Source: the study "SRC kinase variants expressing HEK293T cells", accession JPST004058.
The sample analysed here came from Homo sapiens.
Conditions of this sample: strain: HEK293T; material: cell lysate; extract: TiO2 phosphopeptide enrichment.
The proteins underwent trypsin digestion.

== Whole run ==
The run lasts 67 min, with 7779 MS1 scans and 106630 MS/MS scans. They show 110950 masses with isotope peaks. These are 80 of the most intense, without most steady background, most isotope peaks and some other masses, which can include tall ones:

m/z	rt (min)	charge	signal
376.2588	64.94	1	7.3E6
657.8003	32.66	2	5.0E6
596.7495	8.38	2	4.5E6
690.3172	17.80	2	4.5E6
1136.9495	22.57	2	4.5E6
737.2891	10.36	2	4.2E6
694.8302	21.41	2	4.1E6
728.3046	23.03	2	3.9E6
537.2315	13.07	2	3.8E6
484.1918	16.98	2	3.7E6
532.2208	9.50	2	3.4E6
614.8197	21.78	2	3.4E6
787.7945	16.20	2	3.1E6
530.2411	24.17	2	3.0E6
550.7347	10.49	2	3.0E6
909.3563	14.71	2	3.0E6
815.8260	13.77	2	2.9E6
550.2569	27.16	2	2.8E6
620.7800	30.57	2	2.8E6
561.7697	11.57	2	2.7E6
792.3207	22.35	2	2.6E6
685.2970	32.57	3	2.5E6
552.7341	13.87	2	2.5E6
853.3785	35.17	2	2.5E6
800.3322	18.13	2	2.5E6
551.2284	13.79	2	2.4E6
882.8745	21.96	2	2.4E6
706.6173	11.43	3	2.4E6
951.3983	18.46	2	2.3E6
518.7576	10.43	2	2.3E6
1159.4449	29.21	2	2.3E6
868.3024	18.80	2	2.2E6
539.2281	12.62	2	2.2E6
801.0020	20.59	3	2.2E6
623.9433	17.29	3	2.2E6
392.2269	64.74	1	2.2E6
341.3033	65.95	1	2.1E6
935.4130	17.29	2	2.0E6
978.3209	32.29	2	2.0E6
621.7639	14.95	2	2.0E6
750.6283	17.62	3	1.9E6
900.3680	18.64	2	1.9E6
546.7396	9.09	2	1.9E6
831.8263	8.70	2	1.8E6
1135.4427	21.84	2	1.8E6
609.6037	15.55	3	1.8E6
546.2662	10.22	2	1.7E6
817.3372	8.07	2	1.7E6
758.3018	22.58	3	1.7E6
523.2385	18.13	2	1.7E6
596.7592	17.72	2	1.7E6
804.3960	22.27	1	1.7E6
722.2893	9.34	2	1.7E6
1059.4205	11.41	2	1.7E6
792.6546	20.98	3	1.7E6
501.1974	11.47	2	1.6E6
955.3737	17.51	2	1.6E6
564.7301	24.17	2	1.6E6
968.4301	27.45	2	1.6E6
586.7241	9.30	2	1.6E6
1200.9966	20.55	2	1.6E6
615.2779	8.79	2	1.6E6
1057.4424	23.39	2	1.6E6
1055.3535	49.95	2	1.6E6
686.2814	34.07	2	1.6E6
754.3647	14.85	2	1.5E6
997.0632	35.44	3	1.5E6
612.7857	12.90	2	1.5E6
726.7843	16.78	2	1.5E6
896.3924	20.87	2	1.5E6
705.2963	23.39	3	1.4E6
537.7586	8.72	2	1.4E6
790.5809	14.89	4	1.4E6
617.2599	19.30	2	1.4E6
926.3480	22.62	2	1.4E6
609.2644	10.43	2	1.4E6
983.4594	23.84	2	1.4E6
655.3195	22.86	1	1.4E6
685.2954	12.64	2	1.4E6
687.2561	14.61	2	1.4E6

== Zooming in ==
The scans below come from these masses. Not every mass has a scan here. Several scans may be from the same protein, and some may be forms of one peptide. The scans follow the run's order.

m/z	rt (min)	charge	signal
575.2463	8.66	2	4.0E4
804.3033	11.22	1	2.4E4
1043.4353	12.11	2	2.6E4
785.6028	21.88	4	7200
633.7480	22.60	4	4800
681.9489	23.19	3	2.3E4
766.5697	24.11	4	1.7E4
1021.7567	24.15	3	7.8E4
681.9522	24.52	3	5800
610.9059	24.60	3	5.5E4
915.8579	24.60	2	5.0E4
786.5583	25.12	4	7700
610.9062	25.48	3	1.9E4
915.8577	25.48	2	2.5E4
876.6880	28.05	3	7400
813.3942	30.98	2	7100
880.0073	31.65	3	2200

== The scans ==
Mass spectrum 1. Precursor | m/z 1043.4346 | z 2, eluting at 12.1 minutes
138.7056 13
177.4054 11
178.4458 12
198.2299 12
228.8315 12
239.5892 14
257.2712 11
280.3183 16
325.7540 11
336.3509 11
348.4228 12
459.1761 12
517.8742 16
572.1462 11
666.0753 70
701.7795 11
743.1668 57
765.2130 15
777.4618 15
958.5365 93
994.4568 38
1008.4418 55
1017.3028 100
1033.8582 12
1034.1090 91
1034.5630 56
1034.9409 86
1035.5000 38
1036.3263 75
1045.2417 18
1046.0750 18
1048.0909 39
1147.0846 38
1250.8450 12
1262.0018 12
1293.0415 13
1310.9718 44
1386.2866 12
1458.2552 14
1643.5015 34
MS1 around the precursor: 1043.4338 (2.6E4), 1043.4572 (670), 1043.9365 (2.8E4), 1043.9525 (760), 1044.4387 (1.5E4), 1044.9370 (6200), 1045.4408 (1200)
Assigned peaks:
994.4568  precursor-H3PO4^2
1034.9409  precursor-NH3^2
Sequence: RFSDQAGPAIPTSNSY[+79.9663]S[+79.9663]K
Probability: 15%
Could also be: RFSDQAGPAIPTSNS[+79.9663]Y[+79.9663]SK (10%); RFSDQAGPAIPTS[+79.9663]NSY[+79.9663]SK (5%); RFSDQAGPAIPT[+79.9663]SNSY[+79.9663]SK (5%); something unlisted (65%)
Positional isomers that this scan does not fully resolve.
From: a variant or close relative of Serine/threonine-protein kinase MARK2 (MARK2, Q7KZI7), if the peptide is right

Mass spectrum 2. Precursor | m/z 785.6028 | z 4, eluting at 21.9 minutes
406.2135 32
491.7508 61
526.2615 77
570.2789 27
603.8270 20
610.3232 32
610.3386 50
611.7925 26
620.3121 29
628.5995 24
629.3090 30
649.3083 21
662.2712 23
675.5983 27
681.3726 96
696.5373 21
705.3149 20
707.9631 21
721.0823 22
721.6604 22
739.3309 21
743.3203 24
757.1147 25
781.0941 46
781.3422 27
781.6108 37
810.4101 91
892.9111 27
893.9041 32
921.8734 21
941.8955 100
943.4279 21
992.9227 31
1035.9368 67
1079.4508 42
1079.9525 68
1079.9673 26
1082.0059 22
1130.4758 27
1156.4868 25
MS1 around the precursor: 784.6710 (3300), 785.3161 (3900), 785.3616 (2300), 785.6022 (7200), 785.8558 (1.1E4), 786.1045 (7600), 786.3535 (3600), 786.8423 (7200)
Assigned peaks:
941.8955  y17^2
1035.9368  y19^2
1079.4508  y20^2
610.3232  b6
681.3726  b7
810.4101  b8
491.7508  b10^2
629.3090  b13^2
892.9111  y17-H3PO4^2
943.4279  y18-H3PO4^2
1156.4868  y22-H2O^2
526.2615  b11-H2O^2
570.2789  b12-NH3^2
620.3121  b13-H2O^2
649.3083  b14-NH3^2
781.0941  precursor-H2O^4
781.3422  precursor-NH3^4
1079.9525  y20^2+i
Sequence: RVAEPGAEATSSTGEESGS[+79.9663]EHPPAVPMHNK
Probability: 30%
Could also be: RVAEPGAEATSSTGEES[+79.9663]GSEHPPAVPMHNK (30%); something unlisted (40%)
Positional isomers that this scan does not fully resolve.
From: Ribosomal RNA processing protein 1 homolog B (RRP1B, Q14684), if the peptide is right

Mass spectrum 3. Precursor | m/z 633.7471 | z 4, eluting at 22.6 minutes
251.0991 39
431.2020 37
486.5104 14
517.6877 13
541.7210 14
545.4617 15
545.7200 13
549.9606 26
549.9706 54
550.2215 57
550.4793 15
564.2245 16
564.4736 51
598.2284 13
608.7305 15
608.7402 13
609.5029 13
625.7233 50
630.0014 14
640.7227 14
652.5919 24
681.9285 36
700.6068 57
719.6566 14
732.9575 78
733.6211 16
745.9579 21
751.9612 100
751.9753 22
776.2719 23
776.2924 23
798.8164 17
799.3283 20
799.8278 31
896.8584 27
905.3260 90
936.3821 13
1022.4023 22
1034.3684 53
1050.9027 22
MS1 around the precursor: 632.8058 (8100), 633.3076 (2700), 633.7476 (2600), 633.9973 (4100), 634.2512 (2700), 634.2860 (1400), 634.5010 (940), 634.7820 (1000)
Assigned peaks:
431.2020  y8^2
896.8584  y16^2
598.2284  y16^3
652.5919  y17^3
700.6068  y19^3
732.9575  y20^3
549.9706  y20^4
751.9612  y21^3
564.2245  y21^4
251.0991  a2
550.2215  y20^4+i
Sequence: DYGPGSYGGMDRDY[+79.9663]GHGSYGGQR
Probability: 35%
Could also be: DYGPGSY[+79.9663]GGMDRDYGHGSYGGQR (25%); DYGPGSYGGMDRDYGHGSY[+79.9663]GGQR (20%); DY[+79.9663]GPGSYGGMDRDYGHGSYGGQR (10%)
Positional isomers that this scan does not fully resolve.
From: DBIRD complex subunit ZNF326 (ZNF326, Q5BKZ1)

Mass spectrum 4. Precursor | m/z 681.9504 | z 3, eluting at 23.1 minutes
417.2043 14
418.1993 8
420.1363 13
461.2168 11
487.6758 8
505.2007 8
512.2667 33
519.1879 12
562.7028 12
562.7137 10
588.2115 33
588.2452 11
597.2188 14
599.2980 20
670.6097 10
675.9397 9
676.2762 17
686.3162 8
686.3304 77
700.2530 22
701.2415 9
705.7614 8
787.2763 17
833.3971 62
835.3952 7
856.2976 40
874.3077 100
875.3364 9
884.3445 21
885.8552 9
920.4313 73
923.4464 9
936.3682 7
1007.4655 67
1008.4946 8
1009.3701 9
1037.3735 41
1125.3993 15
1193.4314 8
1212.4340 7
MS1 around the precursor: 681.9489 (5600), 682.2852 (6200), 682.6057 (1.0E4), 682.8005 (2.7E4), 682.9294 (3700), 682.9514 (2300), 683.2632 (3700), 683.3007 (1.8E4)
Assigned peaks:
512.2667  y4
599.2980  y5
686.3304  y6
833.3971  y7
417.2043  y7^2
920.4313  y8
1007.4655  y9
700.2530  b5
787.2763  b6
874.3077  b7
1037.3735  b8
519.1879  b8^2
562.7028  b9^2
856.2976  b7-H2O
1193.4314  b10-H2O
597.2188  b10-H2O^2
875.3364  b15-NH3^2
675.9397  precursor-H2O^3
676.2762  precursor-NH3^3
Sequence: GRENY[+79.9663]SSYSSFSSPHMK
Probability: 99%
From: DBIRD complex subunit ZNF326 (ZNF326, Q5BKZ1)

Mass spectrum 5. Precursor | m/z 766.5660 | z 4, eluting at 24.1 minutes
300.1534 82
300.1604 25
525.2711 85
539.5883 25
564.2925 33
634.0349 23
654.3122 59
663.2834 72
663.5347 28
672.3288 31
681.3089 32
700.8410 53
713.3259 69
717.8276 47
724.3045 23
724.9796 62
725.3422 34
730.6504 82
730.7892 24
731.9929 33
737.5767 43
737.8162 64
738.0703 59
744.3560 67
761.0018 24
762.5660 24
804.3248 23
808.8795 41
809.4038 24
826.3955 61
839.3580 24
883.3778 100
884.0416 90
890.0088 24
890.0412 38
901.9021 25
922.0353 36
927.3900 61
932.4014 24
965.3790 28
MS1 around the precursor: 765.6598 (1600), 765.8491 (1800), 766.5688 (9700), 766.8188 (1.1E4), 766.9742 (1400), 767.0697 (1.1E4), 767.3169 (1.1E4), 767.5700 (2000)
Assigned peaks:
564.2925  y10^2
672.3288  y12^2
700.8410  y13^2
744.3560  y14^2
808.8795  y15^2
539.5883  y15^3
901.9021  y17^2
922.0353  y26^3
300.1534  b3
525.2711  b6
654.3122  b7
725.3422  b8
826.3955  b9
Sequence: VAEPGAEATS[+79.9663]S[+79.9663]TGEESGSEHPPAVPMHNK
Probability: 35%
Could also be: VAEPGAEATSS[+79.9663]T[+79.9663]GEESGSEHPPAVPMHNK (20%); VAEPGAEATS[+79.9663]ST[+79.9663]GEESGSEHPPAVPMHNK (15%); VAEPGAEAT[+79.9663]S[+79.9663]STGEESGSEHPPAVPMHNK (5%); something unlisted (25%)
Positional isomers that this scan does not fully resolve.
From: Ribosomal RNA processing protein 1 homolog B (RRP1B, Q14684), if the peptide is right

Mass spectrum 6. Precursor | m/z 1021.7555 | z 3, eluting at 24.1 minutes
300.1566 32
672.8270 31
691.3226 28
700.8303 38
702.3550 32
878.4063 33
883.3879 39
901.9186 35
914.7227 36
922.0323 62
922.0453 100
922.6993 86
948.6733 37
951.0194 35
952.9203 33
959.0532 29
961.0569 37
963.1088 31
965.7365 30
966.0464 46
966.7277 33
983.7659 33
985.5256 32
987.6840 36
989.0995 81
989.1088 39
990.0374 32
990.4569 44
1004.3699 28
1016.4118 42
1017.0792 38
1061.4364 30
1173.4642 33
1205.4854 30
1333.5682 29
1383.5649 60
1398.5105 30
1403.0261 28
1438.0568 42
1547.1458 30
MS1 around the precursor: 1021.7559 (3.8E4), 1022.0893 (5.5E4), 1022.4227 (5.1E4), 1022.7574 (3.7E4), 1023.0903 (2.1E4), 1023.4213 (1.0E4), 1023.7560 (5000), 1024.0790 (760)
Assigned peaks:
700.8303  y13^2
901.9186  y17^2
1205.4854  y22^2
922.0323  y26^3
300.1566  b3
1333.5682  y26-H3PO4^2
1438.0568  y27-H2O^2
989.0995  precursor-H3PO4^3
Sequence: VAEPGAEATS[+79.9663]S[+79.9663]TGEESGSEHPPAVPMHNK
Probability: 10%
Could also be: VAEPGAEAT[+79.9663]S[+79.9663]STGEESGSEHPPAVPMHNK (5%); VAEPGAEATSSTGEES[+79.9663]GS[+79.9663]EHPPAVPMHNK (5%); VAEPGAEAT[+79.9663]SS[+79.9663]TGEESGSEHPPAVPMHNK (5%); something unlisted (75%)
Positional isomers that this scan does not fully resolve.
From: Ribosomal RNA processing protein 1 homolog B (RRP1B, Q14684), if the peptide is right

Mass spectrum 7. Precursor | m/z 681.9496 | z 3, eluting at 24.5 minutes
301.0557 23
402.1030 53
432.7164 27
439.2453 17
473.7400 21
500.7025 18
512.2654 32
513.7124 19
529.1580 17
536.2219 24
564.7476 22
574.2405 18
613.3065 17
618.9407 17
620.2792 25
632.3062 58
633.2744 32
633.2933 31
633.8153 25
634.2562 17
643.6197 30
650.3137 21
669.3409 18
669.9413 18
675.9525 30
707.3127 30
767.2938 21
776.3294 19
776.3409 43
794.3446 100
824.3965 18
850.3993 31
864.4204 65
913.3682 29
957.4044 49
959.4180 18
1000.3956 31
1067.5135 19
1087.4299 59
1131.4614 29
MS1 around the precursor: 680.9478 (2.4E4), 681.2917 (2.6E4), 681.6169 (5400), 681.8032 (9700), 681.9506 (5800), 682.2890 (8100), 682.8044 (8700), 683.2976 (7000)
Assigned peaks:
512.2654  y4
913.3682  y7
1000.3956  y8
500.7025  y8^2
1087.4299  y9
620.2792  b5
707.3127  b6
794.3446  b7
957.4044  b8
1131.4614  b10
776.3294  b7-H2O
Sequence: GRENYSSYSSFSS[+79.9663]PHMK
Probability: 80%
Could also be: GRENYSSYSSFS[+79.9663]SPHMK (10%)
Positional isomers that this scan does not fully resolve.
From: DBIRD complex subunit ZNF326 (ZNF326, Q5BKZ1)

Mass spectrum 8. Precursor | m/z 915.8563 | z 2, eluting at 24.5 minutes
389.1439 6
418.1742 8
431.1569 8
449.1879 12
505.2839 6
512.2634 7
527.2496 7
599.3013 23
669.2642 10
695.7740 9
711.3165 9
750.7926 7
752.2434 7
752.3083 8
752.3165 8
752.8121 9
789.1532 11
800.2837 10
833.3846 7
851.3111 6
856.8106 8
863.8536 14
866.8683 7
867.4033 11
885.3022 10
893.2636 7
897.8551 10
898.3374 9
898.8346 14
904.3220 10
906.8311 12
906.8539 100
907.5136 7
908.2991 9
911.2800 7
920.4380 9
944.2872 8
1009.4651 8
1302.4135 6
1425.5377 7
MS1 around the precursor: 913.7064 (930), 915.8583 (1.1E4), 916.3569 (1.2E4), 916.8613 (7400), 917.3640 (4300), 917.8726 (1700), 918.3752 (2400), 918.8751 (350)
Compared with scan 4, this peptide measures about 213.13 Da lighter. The peaks in common include scan 4's y4, y5, y7 and y8.
Assigned peaks:
512.2634  y4
599.3013  y5
833.3846  y7
920.4380  y8
669.2642  y11^2
911.2800  b7
389.1439  b3-H2O
893.2636  b7-H2O
1302.4135  b11-NH3
866.8683  precursor-H3PO4^2
906.8539  precursor-H2O^2
Sequence: ENYSSY[+79.9663]SSFSSPHMK
Probability: 65%
Could also be: ENYSS[+79.9663]YSSFSSPHMK (5%); something unlisted (30%)
Positional isomers that this scan does not fully resolve.
From: DBIRD complex subunit ZNF326 (ZNF326, Q5BKZ1), if the peptide is right

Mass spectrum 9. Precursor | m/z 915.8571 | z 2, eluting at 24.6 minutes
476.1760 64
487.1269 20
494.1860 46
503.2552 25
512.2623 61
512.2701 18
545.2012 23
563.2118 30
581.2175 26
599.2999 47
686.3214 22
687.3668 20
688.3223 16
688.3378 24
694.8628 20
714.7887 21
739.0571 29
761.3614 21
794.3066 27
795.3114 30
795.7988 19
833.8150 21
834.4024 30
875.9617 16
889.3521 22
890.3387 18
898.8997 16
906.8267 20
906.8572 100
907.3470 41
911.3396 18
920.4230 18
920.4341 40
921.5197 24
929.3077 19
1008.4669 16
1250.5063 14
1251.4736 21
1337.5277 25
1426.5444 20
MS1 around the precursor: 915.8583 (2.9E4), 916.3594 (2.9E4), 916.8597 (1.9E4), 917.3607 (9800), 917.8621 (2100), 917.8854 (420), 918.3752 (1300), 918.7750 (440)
Compared with scan 4, the neutral mass is about 213.13 Da lighter. Recurring here: scan 4's y4, y5, y6 and y8.
Assigned peaks:
512.2623  y4
599.2999  y5
686.3214  y6
920.4341  y8
1250.5063  y10
1337.5277  y11
794.3066  y13^2
494.1860  b4
581.2175  b5
476.1760  b4-H2O
563.2118  b5-H2O
906.8572  precursor-H2O^2
907.3470  precursor-NH3^2
Sequence: ENYSSY[+79.9663]SSFSSPHMK
Probability: 55%
Could also be: ENYSSYS[+79.9663]SFSSPHMK (40%)
Positional isomers that this scan does not fully resolve.
From: DBIRD complex subunit ZNF326 (ZNF326, Q5BKZ1)

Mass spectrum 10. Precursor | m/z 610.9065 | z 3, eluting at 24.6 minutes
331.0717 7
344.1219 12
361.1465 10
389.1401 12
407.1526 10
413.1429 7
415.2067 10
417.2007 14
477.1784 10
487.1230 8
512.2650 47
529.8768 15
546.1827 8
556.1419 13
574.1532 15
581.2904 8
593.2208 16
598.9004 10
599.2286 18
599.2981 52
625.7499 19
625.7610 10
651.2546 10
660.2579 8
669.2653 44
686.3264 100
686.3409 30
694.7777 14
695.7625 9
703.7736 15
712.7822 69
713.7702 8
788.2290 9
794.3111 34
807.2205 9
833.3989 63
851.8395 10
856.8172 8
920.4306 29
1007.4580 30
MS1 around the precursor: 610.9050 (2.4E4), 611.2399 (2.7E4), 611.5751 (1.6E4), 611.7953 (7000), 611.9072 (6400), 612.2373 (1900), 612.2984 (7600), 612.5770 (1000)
Compared with scan 4, this peptide measures about 213.13 Da lighter. Shared peaks include that scan's y4, y5, y6, y7, y7^2, y8 and y9.
Assigned peaks:
415.2067  y3
512.2650  y4
599.2981  y5
686.3264  y6
833.3989  y7
417.2007  y7^2
920.4306  y8
1007.4580  y9
625.7499  y10^2
669.2653  y11^2
712.7822  y12^2
794.3111  y13^2
529.8768  y13^3
407.1526  b3
581.2904  y5-H2O
660.2579  y11-H2O^2
703.7736  y12-H2O^2
389.1401  b3-H2O
807.2205  b6-NH3
331.0717  int. SY[+79.9663]
Sequence: ENYSSY[+79.9663]SSFSSPHMK
Probability: 98%
From: DBIRD complex subunit ZNF326 (ZNF326, Q5BKZ1)

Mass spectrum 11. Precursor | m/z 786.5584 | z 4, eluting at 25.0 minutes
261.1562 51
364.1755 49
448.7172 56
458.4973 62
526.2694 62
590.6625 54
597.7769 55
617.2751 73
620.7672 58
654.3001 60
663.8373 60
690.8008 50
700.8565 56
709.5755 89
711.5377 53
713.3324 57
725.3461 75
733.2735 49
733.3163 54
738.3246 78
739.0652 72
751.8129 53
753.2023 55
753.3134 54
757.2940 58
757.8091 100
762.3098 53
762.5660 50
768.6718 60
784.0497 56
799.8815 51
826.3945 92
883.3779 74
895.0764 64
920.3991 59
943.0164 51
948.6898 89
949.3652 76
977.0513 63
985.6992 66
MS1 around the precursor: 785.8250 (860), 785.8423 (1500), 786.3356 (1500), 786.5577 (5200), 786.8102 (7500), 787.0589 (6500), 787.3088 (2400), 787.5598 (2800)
Assigned peaks: no ion series assigned
Sequence: unidentified

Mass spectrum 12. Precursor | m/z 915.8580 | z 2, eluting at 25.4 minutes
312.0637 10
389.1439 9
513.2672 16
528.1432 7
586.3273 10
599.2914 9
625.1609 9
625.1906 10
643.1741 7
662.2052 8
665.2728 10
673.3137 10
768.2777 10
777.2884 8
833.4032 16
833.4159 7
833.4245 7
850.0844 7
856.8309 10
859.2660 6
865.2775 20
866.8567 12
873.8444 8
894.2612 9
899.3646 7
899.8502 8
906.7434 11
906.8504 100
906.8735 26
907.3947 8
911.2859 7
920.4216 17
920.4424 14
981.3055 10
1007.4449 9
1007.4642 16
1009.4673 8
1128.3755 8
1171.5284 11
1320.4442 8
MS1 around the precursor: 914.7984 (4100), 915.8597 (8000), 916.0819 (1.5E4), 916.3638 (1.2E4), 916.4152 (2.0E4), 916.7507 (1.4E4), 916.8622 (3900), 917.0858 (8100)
Assigned peaks:
599.2914  y5
833.4032  y7
920.4216  y8
1007.4642  y9
911.2859  b7
777.2884  b13^2
643.1741  b5-H2O
894.2612  b7-NH3
981.3055  b8-NH3
1128.3755  b9-NH3
768.2777  b13-H2O^2
866.8567  precursor-H3PO4^2
906.8504  precursor-H2O^2
Sequence: ENY[+79.9663]SSYSSFSSPHMK
Probability: 40%
Could also be: ENYSSY[+79.9663]SSFSSPHMK (15%); ENYS[+79.9663]SYSSFSSPHMK (15%); ENYSS[+79.9663]YSSFSSPHMK (15%); something unlisted (15%)
Positional isomers that this scan does not fully resolve.
From: DBIRD complex subunit ZNF326 (ZNF326, Q5BKZ1)

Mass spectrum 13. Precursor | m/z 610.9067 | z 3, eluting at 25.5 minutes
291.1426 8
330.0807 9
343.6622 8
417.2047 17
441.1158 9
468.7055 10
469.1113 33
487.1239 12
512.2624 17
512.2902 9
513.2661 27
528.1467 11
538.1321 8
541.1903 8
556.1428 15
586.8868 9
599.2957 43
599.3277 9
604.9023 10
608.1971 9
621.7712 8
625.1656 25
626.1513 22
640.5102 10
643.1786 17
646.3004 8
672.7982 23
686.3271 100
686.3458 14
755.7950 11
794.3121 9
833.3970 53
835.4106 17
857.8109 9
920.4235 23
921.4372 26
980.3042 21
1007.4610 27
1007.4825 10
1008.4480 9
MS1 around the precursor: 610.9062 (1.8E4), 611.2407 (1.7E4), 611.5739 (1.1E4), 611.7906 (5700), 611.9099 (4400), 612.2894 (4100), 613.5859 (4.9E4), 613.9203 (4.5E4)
Same precursor as scan 10. A modification may sit on another residue here, which would move the fragments between the two sites. Shared peaks include that scan's y4, y5, y6, y7, y7^2, y8, y9 and y13^2.
Assigned peaks:
512.2624  y4
599.2957  y5
686.3271  y6
833.3970  y7
417.2047  y7^2
920.4235  y8
1007.4610  y9
672.7982  y12^2
794.3121  y13^2
487.1239  b3
291.1426  y5-H2O^2
469.1113  b3-H2O
556.1428  b4-H2O
643.1786  b5-H2O
980.3042  b8-H2O
604.9023  precursor-H2O^3
Sequence: ENY[+79.9663]SSYSSFSSPHMK
Probability: 99%
From: DBIRD complex subunit ZNF326 (ZNF326, Q5BKZ1)

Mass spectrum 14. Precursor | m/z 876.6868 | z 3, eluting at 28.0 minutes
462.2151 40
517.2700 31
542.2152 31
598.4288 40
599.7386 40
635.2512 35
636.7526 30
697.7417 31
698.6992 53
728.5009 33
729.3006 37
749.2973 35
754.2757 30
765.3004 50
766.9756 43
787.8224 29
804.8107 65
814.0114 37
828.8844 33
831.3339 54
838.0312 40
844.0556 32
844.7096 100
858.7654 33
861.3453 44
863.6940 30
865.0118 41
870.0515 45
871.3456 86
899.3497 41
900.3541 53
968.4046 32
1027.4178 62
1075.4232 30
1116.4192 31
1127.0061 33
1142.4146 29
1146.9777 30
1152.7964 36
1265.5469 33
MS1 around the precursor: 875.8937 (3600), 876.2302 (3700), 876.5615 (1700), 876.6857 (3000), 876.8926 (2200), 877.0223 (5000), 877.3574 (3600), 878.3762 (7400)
Assigned peaks:
831.3339  y7
968.4046  y8
542.2152  y9^2
599.7386  y10^2
635.2512  y11^2
749.2973  y13^2
1027.4178  y17^2
899.3497  b14^2
1142.4146  b18^2
804.8107  y14-NH3^2
1146.9777  y19-H2O^2
Sequence: WMEQYQHQPMADDHGY[+79.9663]DAVAR
Probability: 90%
From: Zinc fingers and homeoboxes protein 2 (ZHX2, Q9Y6X8)

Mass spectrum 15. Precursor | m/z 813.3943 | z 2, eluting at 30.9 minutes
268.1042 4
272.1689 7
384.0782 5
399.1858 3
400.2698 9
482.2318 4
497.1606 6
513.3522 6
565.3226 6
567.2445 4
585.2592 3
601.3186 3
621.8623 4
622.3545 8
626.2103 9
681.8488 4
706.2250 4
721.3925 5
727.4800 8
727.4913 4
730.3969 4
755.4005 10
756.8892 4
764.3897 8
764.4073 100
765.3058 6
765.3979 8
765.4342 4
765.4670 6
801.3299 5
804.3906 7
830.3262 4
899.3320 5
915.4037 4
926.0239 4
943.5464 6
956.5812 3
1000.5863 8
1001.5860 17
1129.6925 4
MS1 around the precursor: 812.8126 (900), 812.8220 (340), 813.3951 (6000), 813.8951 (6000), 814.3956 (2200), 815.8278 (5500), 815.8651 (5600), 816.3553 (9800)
Assigned peaks:
272.1689  y2
400.2698  y3
513.3522  y4
727.4800  y6
943.5464  y8
1000.5863  y9
565.3226  y10^2
621.8623  y11^2
384.0782  b3
497.1606  b4
626.2103  b5
721.3925  y13-NH3^2
399.1858  b4-H3PO4
585.2592  b6-H3PO4
801.3299  b8-H3PO4
764.4073  precursor-H3PO4^2
804.3906  precursor-H2O^2
Sequence: S[+79.9663]SELEGDTITLKPR
Probability: 55%
Could also be: SS[+79.9663]ELEGDTITLKPR (45%)
Positional isomers that this scan does not fully resolve.
From: Serine/threonine-protein kinase MARK2 (MARK2, Q7KZI7)

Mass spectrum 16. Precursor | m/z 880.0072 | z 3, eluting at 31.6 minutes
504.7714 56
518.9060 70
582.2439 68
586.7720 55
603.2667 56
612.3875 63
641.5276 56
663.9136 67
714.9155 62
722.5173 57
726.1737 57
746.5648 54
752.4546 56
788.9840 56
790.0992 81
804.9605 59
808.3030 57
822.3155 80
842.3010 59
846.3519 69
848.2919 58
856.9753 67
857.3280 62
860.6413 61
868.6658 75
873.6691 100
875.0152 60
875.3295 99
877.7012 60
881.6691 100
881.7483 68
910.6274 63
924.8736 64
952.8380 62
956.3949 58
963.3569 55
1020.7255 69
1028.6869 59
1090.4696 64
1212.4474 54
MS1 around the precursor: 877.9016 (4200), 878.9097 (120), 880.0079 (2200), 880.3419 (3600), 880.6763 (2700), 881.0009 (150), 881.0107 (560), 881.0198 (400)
Assigned peaks:
1090.4696  y20^2
Sequence: NTY[+79.9663]QGFNGMDRDYGPGSYGGMDR
Probability: 20%
Could also be: NTYQGFNGMDRDYGPGS[+79.9663]YGGMDR (20%); NTYQGFNGMDRDYGPGSY[+79.9663]GGMDR (10%); something unlisted (50%)
Positional isomers that this scan does not fully resolve.
From: DBIRD complex subunit ZNF326 (ZNF326, Q5BKZ1), if the peptide is right

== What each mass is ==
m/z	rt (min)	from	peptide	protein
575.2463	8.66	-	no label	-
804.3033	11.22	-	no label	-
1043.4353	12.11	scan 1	RFSDQAGPAIPTSNSY[+79.9663]S[+79.9663]K (only a guess)	a variant or close relative of MARK2, if the peptide is right
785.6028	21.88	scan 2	RVAEPGAEATSSTGEESGS[+79.9663]EHPPAVPMHNK (only a guess)	RRP1B, if the peptide is right
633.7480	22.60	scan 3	DYGPGSYGGMDRDY[+79.9663]GHGSYGGQR (site uncertain)	ZNF326
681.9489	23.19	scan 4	GRENY[+79.9663]SSYSSFSSPHMK	ZNF326
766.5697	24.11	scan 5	VAEPGAEATS[+79.9663]S[+79.9663]TGEESGSEHPPAVPMHNK (only a guess)	RRP1B, if the peptide is right
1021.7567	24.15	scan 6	VAEPGAEATS[+79.9663]S[+79.9663]TGEESGSEHPPAVPMHNK (only a guess)	RRP1B, if the peptide is right
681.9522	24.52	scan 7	GRENYSSYSSFSS[+79.9663]PHMK (site uncertain)	ZNF326
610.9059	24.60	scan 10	ENYSSY[+79.9663]SSFSSPHMK	ZNF326
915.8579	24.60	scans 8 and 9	ENYSSY[+79.9663]SSFSSPHMK (uncertain)	ZNF326, if the peptide is right
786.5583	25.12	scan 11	no label	-
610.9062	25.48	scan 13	ENY[+79.9663]SSYSSFSSPHMK	ZNF326
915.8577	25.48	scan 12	ENY[+79.9663]SSYSSFSSPHMK (site uncertain)	ZNF326
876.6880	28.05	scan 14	WMEQYQHQPMADDHGY[+79.9663]DAVAR	ZHX2
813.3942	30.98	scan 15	S[+79.9663]SELEGDTITLKPR (site uncertain)	MARK2
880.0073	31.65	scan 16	NTY[+79.9663]QGFNGMDRDYGPGSYGGMDR (only a guess)	ZNF326, if the peptide is right

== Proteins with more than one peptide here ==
- Scans 3, 4, 7, 9, 10, 12 and 13: 3 peptides of DBIRD complex subunit ZNF326 (ZNF326, Q5BKZ1). These scans cover residues 25-47 and 150-166 of its 582 residues. Scans 8 and 16 may belong here too.